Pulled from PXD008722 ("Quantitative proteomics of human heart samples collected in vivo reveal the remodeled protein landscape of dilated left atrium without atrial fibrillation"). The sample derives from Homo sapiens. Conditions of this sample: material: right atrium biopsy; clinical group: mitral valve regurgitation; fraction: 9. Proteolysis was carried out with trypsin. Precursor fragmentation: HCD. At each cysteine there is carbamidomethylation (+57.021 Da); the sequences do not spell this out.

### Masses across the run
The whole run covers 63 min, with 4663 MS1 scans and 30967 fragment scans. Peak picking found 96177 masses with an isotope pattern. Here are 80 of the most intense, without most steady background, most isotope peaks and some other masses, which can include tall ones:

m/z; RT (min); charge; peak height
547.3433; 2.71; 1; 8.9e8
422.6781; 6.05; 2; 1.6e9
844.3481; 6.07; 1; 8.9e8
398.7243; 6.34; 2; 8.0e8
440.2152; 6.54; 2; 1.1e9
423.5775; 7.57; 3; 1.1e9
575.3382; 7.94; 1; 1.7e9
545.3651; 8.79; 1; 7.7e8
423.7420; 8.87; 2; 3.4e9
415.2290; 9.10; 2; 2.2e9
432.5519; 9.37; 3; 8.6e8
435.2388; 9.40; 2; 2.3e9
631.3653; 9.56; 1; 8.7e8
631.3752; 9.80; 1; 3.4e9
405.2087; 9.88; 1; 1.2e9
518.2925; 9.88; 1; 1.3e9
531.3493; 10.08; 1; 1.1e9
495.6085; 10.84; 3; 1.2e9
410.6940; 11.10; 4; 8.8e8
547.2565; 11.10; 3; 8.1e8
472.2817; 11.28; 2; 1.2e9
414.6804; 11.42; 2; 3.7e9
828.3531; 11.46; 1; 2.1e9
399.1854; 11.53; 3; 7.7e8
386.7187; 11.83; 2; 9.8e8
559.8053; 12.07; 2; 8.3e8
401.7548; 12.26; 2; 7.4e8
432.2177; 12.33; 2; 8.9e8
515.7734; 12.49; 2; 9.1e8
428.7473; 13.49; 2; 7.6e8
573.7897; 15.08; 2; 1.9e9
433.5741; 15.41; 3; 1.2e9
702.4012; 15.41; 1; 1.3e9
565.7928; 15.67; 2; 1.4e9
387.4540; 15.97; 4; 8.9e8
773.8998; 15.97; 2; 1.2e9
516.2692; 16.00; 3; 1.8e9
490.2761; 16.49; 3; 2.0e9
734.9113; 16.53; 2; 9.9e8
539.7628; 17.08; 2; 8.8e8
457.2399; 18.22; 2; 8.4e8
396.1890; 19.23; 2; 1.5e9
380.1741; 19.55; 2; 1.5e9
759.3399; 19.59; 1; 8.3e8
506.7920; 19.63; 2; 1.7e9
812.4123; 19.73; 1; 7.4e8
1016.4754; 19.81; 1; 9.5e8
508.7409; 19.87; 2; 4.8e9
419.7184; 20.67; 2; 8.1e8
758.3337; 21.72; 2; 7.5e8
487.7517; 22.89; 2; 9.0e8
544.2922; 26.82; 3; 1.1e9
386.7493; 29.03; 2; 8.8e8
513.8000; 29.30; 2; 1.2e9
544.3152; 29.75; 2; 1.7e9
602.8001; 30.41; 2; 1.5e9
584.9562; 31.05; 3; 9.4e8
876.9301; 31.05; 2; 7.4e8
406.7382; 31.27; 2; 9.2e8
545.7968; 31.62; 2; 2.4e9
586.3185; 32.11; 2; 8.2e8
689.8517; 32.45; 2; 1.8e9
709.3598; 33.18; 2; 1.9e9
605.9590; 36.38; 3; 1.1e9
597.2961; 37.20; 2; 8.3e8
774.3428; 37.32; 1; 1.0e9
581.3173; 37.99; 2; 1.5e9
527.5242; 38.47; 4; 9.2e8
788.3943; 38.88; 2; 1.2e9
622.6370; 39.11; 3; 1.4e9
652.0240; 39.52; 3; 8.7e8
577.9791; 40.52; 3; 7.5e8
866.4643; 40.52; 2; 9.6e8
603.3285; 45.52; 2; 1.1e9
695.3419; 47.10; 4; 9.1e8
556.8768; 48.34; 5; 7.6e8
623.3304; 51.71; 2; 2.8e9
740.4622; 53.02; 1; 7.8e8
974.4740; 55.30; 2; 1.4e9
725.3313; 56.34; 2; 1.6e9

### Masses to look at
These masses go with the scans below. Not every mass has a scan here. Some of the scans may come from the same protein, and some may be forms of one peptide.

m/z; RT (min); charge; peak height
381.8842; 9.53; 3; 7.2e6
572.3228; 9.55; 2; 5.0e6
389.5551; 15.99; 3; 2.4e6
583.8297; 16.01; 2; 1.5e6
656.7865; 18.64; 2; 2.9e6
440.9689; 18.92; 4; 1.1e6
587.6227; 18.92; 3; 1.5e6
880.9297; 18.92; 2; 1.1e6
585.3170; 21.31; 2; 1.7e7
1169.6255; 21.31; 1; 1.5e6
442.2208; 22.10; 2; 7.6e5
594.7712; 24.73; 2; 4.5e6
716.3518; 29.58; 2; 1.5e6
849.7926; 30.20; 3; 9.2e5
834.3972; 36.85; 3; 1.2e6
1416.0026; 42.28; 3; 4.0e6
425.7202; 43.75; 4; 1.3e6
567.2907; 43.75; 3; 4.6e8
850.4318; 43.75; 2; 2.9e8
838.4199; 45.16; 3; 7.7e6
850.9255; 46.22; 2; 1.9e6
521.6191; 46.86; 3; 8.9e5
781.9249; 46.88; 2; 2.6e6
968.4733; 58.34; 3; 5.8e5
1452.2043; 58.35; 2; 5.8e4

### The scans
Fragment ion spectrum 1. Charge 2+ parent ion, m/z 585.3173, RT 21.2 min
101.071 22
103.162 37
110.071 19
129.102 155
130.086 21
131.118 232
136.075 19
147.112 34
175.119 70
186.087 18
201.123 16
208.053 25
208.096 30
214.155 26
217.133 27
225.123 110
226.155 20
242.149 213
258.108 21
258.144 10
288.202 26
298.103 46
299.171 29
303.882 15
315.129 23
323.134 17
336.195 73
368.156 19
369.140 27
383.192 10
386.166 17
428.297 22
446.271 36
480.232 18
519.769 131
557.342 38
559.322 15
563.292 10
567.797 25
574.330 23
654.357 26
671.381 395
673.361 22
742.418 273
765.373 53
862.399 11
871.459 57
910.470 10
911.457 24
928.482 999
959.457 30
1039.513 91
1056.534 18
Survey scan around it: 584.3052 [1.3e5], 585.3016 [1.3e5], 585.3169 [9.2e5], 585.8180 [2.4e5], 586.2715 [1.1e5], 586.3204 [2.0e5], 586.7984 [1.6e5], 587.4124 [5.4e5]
Peak annotations: 101.071 -> imm. Q, 175.119 -> y1, 186.087 -> int QG, 214.155 -> a2, 225.123 -> b2-NH3, 242.149 -> b2, 258.108 -> int GEA, 288.202 -> y2, 299.171 -> b3, 315.129 -> int QGE, 336.195 -> y6++, 386.166 -> int QGEA, 446.271 -> y4, 519.769 -> y10-H2O++, 574.330 -> y5, 654.357 -> y6-NH3, 671.381 -> y6, 742.418 -> y7, 871.459 -> y8, 910.470 -> y9-H2O, 911.457 -> y9-NH3, 928.482 -> y9, 1039.513 -> y10-NH3, 1056.534 -> y10
Candidates: {"LQGEAPQSALR": 0.99}

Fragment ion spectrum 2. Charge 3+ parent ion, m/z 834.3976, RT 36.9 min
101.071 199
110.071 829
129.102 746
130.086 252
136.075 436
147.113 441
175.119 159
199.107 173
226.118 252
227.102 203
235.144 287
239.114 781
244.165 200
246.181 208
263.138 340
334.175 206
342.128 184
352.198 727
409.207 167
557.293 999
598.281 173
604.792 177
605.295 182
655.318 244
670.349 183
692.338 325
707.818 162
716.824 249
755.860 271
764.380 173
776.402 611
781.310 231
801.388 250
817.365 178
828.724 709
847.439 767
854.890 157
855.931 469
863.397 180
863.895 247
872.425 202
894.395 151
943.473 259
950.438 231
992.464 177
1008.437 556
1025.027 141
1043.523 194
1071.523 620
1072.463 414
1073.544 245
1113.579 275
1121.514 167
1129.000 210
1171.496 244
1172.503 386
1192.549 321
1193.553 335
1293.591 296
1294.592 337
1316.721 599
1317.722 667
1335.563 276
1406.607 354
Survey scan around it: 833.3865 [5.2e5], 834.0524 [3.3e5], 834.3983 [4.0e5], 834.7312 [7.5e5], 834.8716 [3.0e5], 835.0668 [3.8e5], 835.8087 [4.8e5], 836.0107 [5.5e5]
Peak annotations: 101.071 -> imm. Q, 110.071 -> imm. H, 129.102 -> y1-H2O, 130.086 -> y1-NH3, 147.113 -> y1, 244.165 -> y4++, 246.181 -> y2, 604.792 -> b11++, 605.295 -> b11++ isotope, 655.318 -> b12++, 670.349 -> b6, 776.402 -> y6, 801.388 -> b7, 828.724 -> parent-NH3+++, 854.890 -> b16-NH3++, 863.397 -> b16++, 863.895 -> b16++ isotope, 872.425 -> b8, 943.473 -> b9, 992.464 -> y8, 1043.523 -> a10, 1071.523 -> b10, 1121.514 -> y9, 1192.549 -> y10, 1193.553 -> y10 isotope, 1293.591 -> y11, 1294.592 -> y11 isotope
Candidates: {"RELAEAMAAQHTAESECEQLVK": 0.99}

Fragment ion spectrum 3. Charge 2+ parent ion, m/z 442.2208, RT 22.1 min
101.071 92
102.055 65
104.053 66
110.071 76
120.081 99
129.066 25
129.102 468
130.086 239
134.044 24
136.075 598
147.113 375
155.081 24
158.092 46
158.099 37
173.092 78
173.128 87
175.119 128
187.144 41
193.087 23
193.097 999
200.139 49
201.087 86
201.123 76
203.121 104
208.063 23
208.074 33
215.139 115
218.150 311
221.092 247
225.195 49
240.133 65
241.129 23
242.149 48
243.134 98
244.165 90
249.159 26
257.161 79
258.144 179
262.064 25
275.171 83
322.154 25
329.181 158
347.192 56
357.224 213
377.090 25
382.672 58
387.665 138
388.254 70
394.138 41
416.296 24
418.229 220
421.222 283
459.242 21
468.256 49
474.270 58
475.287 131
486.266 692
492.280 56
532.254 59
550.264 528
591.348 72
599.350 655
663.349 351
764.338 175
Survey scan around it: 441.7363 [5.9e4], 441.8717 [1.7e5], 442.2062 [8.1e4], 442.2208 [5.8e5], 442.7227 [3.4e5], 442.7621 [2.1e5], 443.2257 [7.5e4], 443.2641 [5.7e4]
Peak annotations: 102.055 -> imm. E, 104.053 -> imm. M, 136.075 -> imm. Y, 158.092 -> y1-NH3, 175.119 -> y1, 193.097 -> a2, 221.092 -> b2, 322.154 -> y2, 357.224 -> y3-CH4SO, 421.222 -> y3, 486.266 -> y4-CH4SO, 532.254 -> y4-H2O, 550.264 -> y4, 599.350 -> y5-CH4SO, 663.349 -> y5
Candidates: {"GYIEVM(ox)R": 0.99}

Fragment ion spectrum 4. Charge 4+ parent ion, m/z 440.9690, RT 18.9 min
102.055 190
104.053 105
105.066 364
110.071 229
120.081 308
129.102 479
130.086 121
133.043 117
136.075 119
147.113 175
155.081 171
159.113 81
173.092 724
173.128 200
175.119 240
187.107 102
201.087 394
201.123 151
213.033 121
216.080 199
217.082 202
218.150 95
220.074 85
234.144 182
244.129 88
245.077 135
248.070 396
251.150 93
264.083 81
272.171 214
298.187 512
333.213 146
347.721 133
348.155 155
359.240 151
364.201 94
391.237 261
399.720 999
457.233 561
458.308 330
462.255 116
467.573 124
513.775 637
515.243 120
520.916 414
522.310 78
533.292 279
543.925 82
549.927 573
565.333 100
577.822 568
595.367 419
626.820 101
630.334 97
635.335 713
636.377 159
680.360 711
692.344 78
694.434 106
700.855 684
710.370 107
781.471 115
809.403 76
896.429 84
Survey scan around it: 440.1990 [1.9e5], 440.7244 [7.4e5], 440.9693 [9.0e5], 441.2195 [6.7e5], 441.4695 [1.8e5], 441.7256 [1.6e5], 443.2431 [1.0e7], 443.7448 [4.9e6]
Peak annotations: 104.053 -> imm. M, 133.043 -> imm. C(cam), 173.128 -> a2, 175.119 -> y1, 201.123 -> b2, 220.074 -> int SC-CO, 244.129 -> int DK, 248.070 -> int SC, 272.171 -> y2, 364.201 -> y7++, 399.720 -> y8++, 457.233 -> y9++, 467.573 -> y13+++, 513.775 -> y10++, 520.916 -> y14+++, 549.927 -> y15+++, 577.822 -> y11++, 626.820 -> y12-NH3++, 635.335 -> y12++, 692.344 -> y13-NH3++, 700.855 -> y13++, 710.370 -> y7-NH3, 896.429 -> y9-NH3
Candidates: {"ISCMDKLDAGGGQRPR": 0.99}

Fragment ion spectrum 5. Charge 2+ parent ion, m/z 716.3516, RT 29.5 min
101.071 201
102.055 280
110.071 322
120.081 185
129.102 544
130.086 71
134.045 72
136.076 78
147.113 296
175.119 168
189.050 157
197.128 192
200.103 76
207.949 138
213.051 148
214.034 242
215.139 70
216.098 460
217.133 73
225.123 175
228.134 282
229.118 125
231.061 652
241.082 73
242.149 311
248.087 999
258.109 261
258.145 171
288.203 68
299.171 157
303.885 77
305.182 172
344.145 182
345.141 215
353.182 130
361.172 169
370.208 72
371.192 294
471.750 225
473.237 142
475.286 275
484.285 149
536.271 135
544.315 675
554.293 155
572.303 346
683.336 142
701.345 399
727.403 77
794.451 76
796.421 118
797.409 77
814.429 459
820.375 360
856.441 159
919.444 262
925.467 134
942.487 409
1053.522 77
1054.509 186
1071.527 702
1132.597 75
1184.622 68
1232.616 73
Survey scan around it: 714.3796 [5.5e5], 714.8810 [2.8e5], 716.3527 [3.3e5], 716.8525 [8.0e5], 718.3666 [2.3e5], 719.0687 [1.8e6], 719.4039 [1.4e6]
Peak annotations: 101.071 -> imm. Q, 102.055 -> imm. E, 134.045 -> y1, 216.098 -> b2, 228.134 -> int LN, 229.118 -> int VE, 231.061 -> y2-NH3, 242.149 -> int LQ, 248.087 -> y2, 258.109 -> int QE, 258.145 -> int EK, 344.145 -> y3-NH3, 345.141 -> b3, 353.182 -> int ELQ-H2O, 361.172 -> y3, 371.192 -> int ELQ, 471.750 -> b8++, 473.237 -> b4, 536.271 -> b9++, 554.293 -> b5-H2O, 572.303 -> b5, 683.336 -> b6-H2O, 701.345 -> b6, 796.421 -> b7-H2O, 797.409 -> b7-NH3, 814.429 -> b7, 925.467 -> b8-NH3, 942.487 -> b8, 1053.522 -> b9-H2O, 1054.509 -> b9-NH3, 1071.527 -> b9, 1184.622 -> b10
Candidates: {"TNEKVELQELND": 0.99}

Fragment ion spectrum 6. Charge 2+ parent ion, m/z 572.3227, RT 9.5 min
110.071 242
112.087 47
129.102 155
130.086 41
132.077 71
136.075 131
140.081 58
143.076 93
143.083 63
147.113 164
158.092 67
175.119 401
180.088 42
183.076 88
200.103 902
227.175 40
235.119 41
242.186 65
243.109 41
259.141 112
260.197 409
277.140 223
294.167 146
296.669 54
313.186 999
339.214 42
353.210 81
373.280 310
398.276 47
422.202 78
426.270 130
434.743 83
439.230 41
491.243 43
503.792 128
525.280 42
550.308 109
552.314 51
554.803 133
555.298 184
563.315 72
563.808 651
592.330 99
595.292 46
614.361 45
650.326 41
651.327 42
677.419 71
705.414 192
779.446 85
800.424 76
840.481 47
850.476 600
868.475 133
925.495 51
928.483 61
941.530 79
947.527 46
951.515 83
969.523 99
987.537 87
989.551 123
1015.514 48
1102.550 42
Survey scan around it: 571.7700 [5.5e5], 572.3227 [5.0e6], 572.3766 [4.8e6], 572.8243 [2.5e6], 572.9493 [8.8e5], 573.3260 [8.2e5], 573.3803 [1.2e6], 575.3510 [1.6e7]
Peak annotations: 110.071 -> imm. H, 112.087 -> imm. R-NH3, 136.075 -> imm. Y, 158.092 -> y1-NH3, 175.119 -> y1, 200.103 -> int AQ, 259.141 -> y2-NH3, 277.140 -> b2-NH3, 294.167 -> b2, 296.669 -> b5++, 353.210 -> b6++, 422.202 -> y3-NH3, 434.743 -> b7++, 439.230 -> y3, 503.792 -> y8++, 552.314 -> y4, 563.315 -> parent-H2O++, 563.808 -> parent-NH3++, 592.330 -> b5, 677.419 -> a6, 705.414 -> b6, 779.446 -> y6, 840.481 -> a7, 850.476 -> y7, 868.475 -> b7, 941.530 -> a8, 951.515 -> b8-H2O, 969.523 -> b8, 989.551 -> y8-NH3
Candidates: {"HRAQVIYTR": 0.99}

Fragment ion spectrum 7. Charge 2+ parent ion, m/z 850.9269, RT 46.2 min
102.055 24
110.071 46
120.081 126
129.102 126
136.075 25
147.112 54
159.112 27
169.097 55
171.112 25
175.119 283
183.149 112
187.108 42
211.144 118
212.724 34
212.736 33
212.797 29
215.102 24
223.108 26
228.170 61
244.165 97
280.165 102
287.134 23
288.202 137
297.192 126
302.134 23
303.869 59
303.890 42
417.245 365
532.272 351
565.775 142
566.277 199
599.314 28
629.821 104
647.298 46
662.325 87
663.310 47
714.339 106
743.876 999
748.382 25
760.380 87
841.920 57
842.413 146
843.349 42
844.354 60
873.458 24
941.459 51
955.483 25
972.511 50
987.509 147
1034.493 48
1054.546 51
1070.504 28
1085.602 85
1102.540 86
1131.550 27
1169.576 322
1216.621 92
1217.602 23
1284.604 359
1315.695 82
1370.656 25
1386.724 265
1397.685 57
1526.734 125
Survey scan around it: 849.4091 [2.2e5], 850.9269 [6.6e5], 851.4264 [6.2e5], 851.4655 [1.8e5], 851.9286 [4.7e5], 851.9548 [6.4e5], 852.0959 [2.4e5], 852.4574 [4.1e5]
Peak annotations: 102.055 -> imm. E, 175.119 -> y1, 187.108 -> a2, 215.102 -> b2, 287.134 -> y2-NH3, 417.245 -> y3, 532.272 -> y4, 599.314 -> b5, 629.821 -> y10++, 647.298 -> y5, 714.339 -> b6, 743.876 -> y12++, 760.380 -> y6, 841.920 -> parent-H2O++, 842.413 -> parent-NH3++, 873.458 -> y7, 941.459 -> b8, 987.509 -> y8, 1054.546 -> b9, 1102.540 -> y9, 1169.576 -> b10, 1284.604 -> b11, 1370.656 -> y11-NH3, 1397.685 -> b12, 1526.734 -> b13
Candidates: {"VDVERDNLLDDLQ(deam)R": 0.99}

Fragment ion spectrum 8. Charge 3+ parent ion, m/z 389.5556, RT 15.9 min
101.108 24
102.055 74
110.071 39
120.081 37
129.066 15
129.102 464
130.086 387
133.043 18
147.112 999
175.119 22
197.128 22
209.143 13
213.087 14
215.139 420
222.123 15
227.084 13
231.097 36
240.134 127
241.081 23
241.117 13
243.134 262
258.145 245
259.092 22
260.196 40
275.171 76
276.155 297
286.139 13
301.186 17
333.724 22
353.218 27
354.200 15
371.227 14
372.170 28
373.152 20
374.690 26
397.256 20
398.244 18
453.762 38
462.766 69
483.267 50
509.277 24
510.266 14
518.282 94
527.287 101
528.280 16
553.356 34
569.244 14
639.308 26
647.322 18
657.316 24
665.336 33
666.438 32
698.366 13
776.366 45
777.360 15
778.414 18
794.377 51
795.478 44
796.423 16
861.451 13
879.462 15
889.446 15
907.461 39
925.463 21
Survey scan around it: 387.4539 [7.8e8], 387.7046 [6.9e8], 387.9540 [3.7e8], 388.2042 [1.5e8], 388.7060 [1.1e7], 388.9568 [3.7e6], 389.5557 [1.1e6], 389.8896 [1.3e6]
Peak annotations: 101.108 -> imm. K, 102.055 -> imm. E, 110.071 -> imm. H, 129.102 -> y1-H2O, 130.086 -> y1-NH3, 147.112 -> y1, 215.139 -> a2, 231.097 -> int EE-CO, 241.081 -> int EE-H2O, 243.134 -> b2, 259.092 -> int EE, 260.196 -> y2, 333.724 -> y5++, 397.256 -> y3, 398.244 -> y6++, 453.762 -> y7-H2O++, 462.766 -> y7++, 518.282 -> y8-H2O++, 527.287 -> y8++, 528.280 -> int EEIR, 553.356 -> y4, 666.438 -> y5, 795.478 -> y6, 879.462 -> a7, 889.446 -> b7-H2O, 907.461 -> b7
Candidates: {"LEEEIRHLK": 0.99}

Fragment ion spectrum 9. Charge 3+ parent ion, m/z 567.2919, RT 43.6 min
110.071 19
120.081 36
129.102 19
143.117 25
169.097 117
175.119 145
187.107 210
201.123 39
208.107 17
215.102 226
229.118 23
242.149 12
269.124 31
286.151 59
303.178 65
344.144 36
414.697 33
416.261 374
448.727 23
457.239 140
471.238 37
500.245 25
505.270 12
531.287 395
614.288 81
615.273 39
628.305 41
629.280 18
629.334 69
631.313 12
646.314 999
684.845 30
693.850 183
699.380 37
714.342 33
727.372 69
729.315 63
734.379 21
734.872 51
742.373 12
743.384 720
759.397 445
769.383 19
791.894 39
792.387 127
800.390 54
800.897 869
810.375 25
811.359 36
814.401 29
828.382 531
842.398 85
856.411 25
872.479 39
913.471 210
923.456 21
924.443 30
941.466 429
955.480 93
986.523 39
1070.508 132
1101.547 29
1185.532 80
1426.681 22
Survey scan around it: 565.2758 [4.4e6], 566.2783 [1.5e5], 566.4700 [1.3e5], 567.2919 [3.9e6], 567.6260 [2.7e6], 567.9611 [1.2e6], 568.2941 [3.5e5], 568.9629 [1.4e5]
Compared with scan 7, this peptide measures about 0.99 Da lighter. Shared peaks include that scan's b2, b6, b8 and y1. Shifted by that mass: that scan's y3 to 416.261, y4 to 531.287, y5 to 646.314, y6 to 759.397, y7 to 872.479.
Peak annotations: 175.119 -> y1, 187.107 -> a2, 201.123 -> int VE-CO, 215.102 -> b2, 229.118 -> int VE, 242.149 -> int LQ, 286.151 -> y2-NH3, 303.178 -> y2, 344.144 -> int DVE, 414.697 -> b7++, 416.261 -> y3, 471.238 -> b8++, 500.245 -> int DVER, 531.287 -> y4, 628.305 -> y5-H2O, 629.334 -> y10++, 646.314 -> y5, 684.845 -> y11-H2O++, 693.850 -> y11++, 714.342 -> b6, 734.379 -> y12-H2O++, 734.872 -> y12-NH3++, 742.373 -> y6-NH3, 743.384 -> y12++, 759.397 -> y6, 791.894 -> y13-H2O++, 792.387 -> y13-NH3++, 800.390 -> a7, 800.897 -> y13++, 810.375 -> b7-H2O, 811.359 -> b7-NH3, 828.382 -> b7, 872.479 -> y7, 913.471 -> a8, 923.456 -> b8-H2O, 924.443 -> b8-NH3, 941.466 -> b8, 986.523 -> y8, 1101.547 -> y9
Candidates: {"VDVERDNLLDDLQR": 0.99}

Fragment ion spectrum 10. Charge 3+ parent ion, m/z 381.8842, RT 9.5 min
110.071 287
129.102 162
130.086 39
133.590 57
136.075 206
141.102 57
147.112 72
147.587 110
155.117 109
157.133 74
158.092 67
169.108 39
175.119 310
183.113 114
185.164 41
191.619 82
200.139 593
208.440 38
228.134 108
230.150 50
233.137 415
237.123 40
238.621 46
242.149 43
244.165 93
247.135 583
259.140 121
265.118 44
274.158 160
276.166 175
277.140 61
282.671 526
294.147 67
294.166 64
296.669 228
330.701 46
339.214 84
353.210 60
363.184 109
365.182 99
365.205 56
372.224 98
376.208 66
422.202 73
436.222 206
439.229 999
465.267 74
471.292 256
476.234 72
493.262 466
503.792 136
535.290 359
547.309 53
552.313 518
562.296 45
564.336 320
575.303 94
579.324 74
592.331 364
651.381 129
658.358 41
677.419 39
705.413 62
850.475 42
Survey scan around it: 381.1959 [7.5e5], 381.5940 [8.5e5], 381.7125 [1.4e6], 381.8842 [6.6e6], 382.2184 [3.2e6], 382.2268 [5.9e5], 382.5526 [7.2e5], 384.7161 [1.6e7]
The same neutral mass as scan 6, at another charge and at about the same time. Recurring here: that scan's b5++, b6, b6++, y1, y3, y4, y7 and y8++.
Peak annotations: 110.071 -> imm. H, 136.075 -> imm. Y, 147.587 -> b2++, 158.092 -> y1-NH3, 175.119 -> y1, 200.139 -> int QV-CO, 228.134 -> int QV, 237.123 -> int YT-CO, 238.621 -> b4-NH3++, 247.135 -> b4++, 259.140 -> y2-NH3, 265.118 -> int YT, 276.166 -> y2, 277.140 -> b2-NH3, 294.166 -> b2, 296.669 -> b5++, 353.210 -> b6++, 365.205 -> b3, 376.208 -> parent-NH3+++, 422.202 -> y3-NH3, 439.229 -> y3, 465.267 -> a4, 476.234 -> b4-NH3, 493.262 -> b4, 503.792 -> y8++, 535.290 -> y4-NH3, 552.313 -> y4, 564.336 -> a5, 575.303 -> b5-NH3, 592.331 -> b5, 651.381 -> y5, 677.419 -> a6, 705.413 -> b6, 850.475 -> y7
Candidates: {"HRAQVIYTR": 0.99}

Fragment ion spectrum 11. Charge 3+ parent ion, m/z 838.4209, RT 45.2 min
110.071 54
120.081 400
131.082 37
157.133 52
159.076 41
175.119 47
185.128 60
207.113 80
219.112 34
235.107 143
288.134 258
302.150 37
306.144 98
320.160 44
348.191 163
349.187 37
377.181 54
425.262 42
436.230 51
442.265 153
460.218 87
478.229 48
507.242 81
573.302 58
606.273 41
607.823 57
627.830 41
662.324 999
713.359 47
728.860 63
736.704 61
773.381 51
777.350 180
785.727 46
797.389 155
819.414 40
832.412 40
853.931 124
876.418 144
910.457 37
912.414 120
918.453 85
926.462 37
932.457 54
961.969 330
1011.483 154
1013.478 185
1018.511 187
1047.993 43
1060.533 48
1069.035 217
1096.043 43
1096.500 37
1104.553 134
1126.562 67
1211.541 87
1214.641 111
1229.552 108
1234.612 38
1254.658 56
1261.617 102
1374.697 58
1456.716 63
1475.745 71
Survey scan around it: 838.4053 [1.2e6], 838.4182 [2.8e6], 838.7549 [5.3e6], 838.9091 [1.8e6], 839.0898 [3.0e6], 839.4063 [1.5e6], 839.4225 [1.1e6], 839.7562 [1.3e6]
Peak annotations: no ion series assigned
Candidates: unidentified

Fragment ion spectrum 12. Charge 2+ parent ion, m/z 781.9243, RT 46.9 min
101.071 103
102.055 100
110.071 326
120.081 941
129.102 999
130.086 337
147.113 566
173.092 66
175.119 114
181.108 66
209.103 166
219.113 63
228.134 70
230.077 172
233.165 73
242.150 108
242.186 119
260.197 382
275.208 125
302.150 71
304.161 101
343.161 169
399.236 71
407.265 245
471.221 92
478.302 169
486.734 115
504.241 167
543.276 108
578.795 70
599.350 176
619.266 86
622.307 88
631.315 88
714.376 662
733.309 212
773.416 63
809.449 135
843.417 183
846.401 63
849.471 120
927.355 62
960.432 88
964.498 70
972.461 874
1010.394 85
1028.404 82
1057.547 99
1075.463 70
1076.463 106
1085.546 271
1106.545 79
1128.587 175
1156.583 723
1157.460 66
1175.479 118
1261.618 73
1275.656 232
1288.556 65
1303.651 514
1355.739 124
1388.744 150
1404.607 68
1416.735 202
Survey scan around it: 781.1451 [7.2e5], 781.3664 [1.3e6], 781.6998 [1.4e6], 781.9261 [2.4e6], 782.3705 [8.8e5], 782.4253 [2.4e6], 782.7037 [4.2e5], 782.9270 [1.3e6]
Peak annotations: 102.055 -> imm. E, 120.081 -> imm. F, 129.102 -> y1-H2O, 130.086 -> y1-NH3, 147.113 -> y1, 219.113 -> int AF, 242.186 -> y2-H2O, 260.197 -> y2, 399.236 -> b3, 407.265 -> y3, 478.302 -> y4, 486.734 -> b8++, 543.276 -> b9++, 578.795 -> b10++, 599.350 -> b5, 714.376 -> b6, 773.416 -> parent-NH3++, 843.417 -> b7, 849.471 -> y7, 964.498 -> y8, 972.461 -> b8, 1057.547 -> a9, 1085.546 -> b9, 1128.587 -> a10, 1156.583 -> b10, 1275.656 -> y11-H2O, 1303.651 -> b11, 1388.744 -> a12, 1416.735 -> b12
Candidates: {"RIESLN(deam)EEIAFLK": 0.99}

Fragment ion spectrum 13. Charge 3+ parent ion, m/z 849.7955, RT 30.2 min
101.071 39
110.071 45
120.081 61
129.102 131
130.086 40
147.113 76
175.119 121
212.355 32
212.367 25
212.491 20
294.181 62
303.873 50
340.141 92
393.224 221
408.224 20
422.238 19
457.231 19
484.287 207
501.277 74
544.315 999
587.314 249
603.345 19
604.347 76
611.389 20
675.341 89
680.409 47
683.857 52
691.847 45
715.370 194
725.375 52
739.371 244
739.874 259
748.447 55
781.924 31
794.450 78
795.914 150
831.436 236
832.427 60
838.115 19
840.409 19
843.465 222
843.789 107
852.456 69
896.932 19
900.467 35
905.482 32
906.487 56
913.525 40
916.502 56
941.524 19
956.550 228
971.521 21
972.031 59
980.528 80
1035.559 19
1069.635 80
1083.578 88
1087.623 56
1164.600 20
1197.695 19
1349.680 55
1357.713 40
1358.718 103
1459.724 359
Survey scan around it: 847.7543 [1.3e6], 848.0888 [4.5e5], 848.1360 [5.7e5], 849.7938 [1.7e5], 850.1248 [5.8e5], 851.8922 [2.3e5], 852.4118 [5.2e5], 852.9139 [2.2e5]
Peak annotations: 101.071 -> imm. Q, 110.071 -> imm. H, 175.119 -> y1, 422.238 -> y7++, 587.314 -> y5, 611.389 -> b5, 675.341 -> b12++, 715.370 -> y6, 739.371 -> b13++, 739.874 -> b13++ isotope, 748.447 -> b6, 795.914 -> b14++, 843.465 -> y7, 843.789 -> parent-NH3+++, 852.456 -> b15++, 916.502 -> b16++, 956.550 -> y8, 971.521 -> b17-H2O++, 980.528 -> b17++, 1035.559 -> b9, 1069.635 -> y9, 1164.600 -> b10, 1197.695 -> y10, 1349.680 -> b12, 1459.724 -> b13-H2O
Candidates: {"IIDRIHGTEEGQQILKQPVSER at M+1": 0.99}

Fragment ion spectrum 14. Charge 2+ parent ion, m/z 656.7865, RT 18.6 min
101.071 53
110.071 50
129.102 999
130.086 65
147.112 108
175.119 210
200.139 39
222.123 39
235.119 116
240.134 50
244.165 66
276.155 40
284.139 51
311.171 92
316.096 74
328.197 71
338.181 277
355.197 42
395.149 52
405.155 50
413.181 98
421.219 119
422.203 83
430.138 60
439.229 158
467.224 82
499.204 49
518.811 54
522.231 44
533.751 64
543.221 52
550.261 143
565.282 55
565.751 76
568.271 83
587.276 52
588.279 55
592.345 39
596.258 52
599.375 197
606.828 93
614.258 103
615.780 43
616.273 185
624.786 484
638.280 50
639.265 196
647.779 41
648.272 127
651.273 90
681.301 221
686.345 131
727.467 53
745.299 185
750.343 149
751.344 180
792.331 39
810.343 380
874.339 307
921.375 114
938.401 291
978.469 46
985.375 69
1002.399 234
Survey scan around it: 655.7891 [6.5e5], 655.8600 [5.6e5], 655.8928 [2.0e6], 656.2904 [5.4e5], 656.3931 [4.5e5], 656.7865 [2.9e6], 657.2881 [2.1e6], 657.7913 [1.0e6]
Peak annotations: 101.071 -> imm. Q, 175.119 -> y1, 311.171 -> b3, 328.197 -> int AKQ, 338.181 -> y2, 421.219 -> b4-H2O, 422.203 -> b4-NH3, 439.229 -> b4, 467.224 -> y3, 533.751 -> y8-CH4SO++, 550.261 -> b5-H2O, 565.751 -> y8++, 568.271 -> b5, 614.258 -> y4, 624.786 -> parent-CH4SO++, 647.779 -> parent-H2O++, 648.272 -> parent-NH3++, 681.301 -> b6-H2O, 745.299 -> y5, 810.343 -> y6-CH4SO, 874.339 -> y6, 938.401 -> y7-CH4SO, 985.375 -> y7-NH3, 1002.399 -> y7
Candidates: {"(pyro)-QAKQEMM(ox)EYR": 0.99}

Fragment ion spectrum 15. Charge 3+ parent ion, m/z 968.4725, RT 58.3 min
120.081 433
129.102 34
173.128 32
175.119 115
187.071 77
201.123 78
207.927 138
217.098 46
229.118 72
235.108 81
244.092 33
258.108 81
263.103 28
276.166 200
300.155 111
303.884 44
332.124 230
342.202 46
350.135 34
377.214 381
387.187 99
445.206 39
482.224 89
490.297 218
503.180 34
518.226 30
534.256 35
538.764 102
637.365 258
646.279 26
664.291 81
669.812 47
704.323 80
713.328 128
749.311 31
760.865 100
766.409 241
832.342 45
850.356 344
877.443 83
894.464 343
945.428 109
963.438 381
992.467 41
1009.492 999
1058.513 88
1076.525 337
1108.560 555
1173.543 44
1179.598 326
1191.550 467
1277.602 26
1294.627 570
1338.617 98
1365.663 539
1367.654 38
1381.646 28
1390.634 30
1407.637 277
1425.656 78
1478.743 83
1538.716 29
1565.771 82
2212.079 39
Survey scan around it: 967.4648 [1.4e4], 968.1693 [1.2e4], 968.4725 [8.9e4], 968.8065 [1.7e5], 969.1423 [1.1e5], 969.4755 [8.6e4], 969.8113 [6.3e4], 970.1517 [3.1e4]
Peak annotations: 120.081 -> imm. F, 173.128 -> int SL-CO, 175.119 -> y1, 187.071 -> int GE, 201.123 -> int SL, 217.098 -> int FS-H2O, 229.118 -> int LD, 235.108 -> int FS, 244.092 -> int N(deam)Q, 258.108 -> int QE, 263.103 -> int DF, 276.166 -> y2, 300.155 -> int GEL, 332.124 -> int DFS-H2O, 342.202 -> int LLD, 350.135 -> int DFS, 377.214 -> y3, 387.187 -> int SLAD, 490.297 -> y4, 518.226 -> b5-H2O, 637.365 -> y5, 646.279 -> b7-H2O, 664.291 -> b7, 766.409 -> y6, 832.342 -> b9-H2O, 850.356 -> b9, 877.443 -> y7-NH3, 894.464 -> y7, 945.428 -> b10-H2O, 963.438 -> b10, 992.467 -> y8-NH3, 1009.492 -> y8, 1058.513 -> b11-H2O, 1076.525 -> b11, 1108.560 -> y9, 1173.543 -> b12-H2O, 1179.598 -> y10, 1191.550 -> b12, 1277.602 -> y11-NH3, 1294.627 -> y11, 1338.617 -> b13, 1365.663 -> y12, 1407.637 -> b14-H2O, 1425.656 -> b14, 1478.743 -> y13, 1565.771 -> y14
Candidates: {"TPSSYGAGELLDFSLADAVN(deam)QEFLTTR": 0.98}

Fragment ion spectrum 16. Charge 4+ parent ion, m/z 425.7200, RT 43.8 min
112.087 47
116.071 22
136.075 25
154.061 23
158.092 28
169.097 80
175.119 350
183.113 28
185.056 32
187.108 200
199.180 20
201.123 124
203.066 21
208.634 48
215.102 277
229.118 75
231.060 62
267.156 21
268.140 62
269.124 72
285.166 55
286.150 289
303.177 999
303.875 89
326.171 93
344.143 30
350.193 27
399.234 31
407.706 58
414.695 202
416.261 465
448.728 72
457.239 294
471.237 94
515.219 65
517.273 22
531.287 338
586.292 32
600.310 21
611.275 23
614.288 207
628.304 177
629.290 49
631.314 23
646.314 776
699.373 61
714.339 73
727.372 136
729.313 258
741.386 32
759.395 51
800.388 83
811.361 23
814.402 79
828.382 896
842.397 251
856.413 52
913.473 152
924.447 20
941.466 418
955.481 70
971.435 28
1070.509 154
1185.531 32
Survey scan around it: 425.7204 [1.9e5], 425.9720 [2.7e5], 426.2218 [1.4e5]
The same neutral mass as scan 9, in a different charge state and at about the same time. The peaks in common include that scan's b8, b8++, y1, y2, y3, y4, y5 and y6.
Peak annotations: 112.087 -> imm. R-NH3, 158.092 -> y1-NH3, 175.119 -> y1, 187.108 -> a2, 201.123 -> int VE-CO, 203.066 -> int DD-CO, 208.634 -> y3++, 215.102 -> b2, 229.118 -> int VE, 231.060 -> int DD, 285.166 -> y2-H2O, 286.150 -> y2-NH3, 303.177 -> y2, 344.143 -> int DVE, 399.234 -> y3-NH3, 414.695 -> b7++, 416.261 -> y3, 471.237 -> b8++, 515.219 -> int ERDN, 531.287 -> y4, 628.304 -> y5-H2O, 629.290 -> y5-NH3, 646.314 -> y5, 714.339 -> b6, 741.386 -> y6-H2O, 759.395 -> y6, 800.388 -> a7, 811.361 -> b7-NH3, 828.382 -> b7, 913.473 -> a8, 924.447 -> b8-NH3, 941.466 -> b8
Candidates: {"VDVERDNLLDDLQR": 0.99}

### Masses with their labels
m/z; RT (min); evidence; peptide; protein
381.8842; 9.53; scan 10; HRAQVIYTR; RPS25
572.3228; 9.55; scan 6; HRAQVIYTR; RPS25
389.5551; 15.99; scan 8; LEEEIRHLK; DES
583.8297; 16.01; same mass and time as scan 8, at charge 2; LEEEIRHLK; DES
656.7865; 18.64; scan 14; (pyro)-QAKQEMM(ox)EYR; DES
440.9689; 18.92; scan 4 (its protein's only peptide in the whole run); ISCMDKLDAGGGQRPR; ADO (rests on one peptide)
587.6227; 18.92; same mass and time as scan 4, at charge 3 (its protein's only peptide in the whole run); ISCMDKLDAGGGQRPR; ADO (rests on one peptide)
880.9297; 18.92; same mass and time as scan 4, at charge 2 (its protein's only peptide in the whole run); ISCMDKLDAGGGQRPR; ADO (rests on one peptide)
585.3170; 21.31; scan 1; LQGEAPQSALR; TRIOBP
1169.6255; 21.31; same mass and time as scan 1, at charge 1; LQGEAPQSALR; TRIOBP
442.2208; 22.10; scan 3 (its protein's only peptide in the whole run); GYIEVM(ox)R; PPP1R12C (rests on one peptide)
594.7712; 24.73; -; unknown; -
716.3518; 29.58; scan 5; TNEKVELQELND; DES (or a close relative)
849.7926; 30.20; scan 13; IIDRIHGTEEGQQILKQPVSER at M+1; NUMA1
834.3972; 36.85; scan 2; RELAEAMAAQHTAESECEQLVK; NUMA1
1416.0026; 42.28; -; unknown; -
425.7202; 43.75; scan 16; VDVERDNLLDDLQR; DES
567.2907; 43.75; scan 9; VDVERDNLLDDLQR; DES
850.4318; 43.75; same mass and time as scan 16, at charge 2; VDVERDNLLDDLQR; DES
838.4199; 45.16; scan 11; unknown; -
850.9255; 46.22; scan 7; VDVERDNLLDDLQ(deam)R; DES
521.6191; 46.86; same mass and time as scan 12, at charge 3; RIESLN(deam)EEIAFLK; DES
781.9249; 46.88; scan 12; RIESLN(deam)EEIAFLK; DES
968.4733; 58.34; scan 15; TPSSYGAGELLDFSLADAVN(deam)QEFLTTR; DES
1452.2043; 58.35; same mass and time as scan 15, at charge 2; TPSSYGAGELLDFSLADAVN(deam)QEFLTTR; DES

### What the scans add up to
- Scans 2 and 13: 2 peptides of Nuclear mitotic apparatus protein 1 (NUMA1, Q14980). These scans cover residues 39-60 and 787-808 of its 2115 residues.
- Scans 5, 7, 8, 9, 12, 14, 15 and 16: 6 peptides of Desmin (DES, P17661). These scans cover residues 79-117, 176-189, 228-240, 316-325 and 370-378 of its 470 residues. 1 of the peptides could also come from a close relative.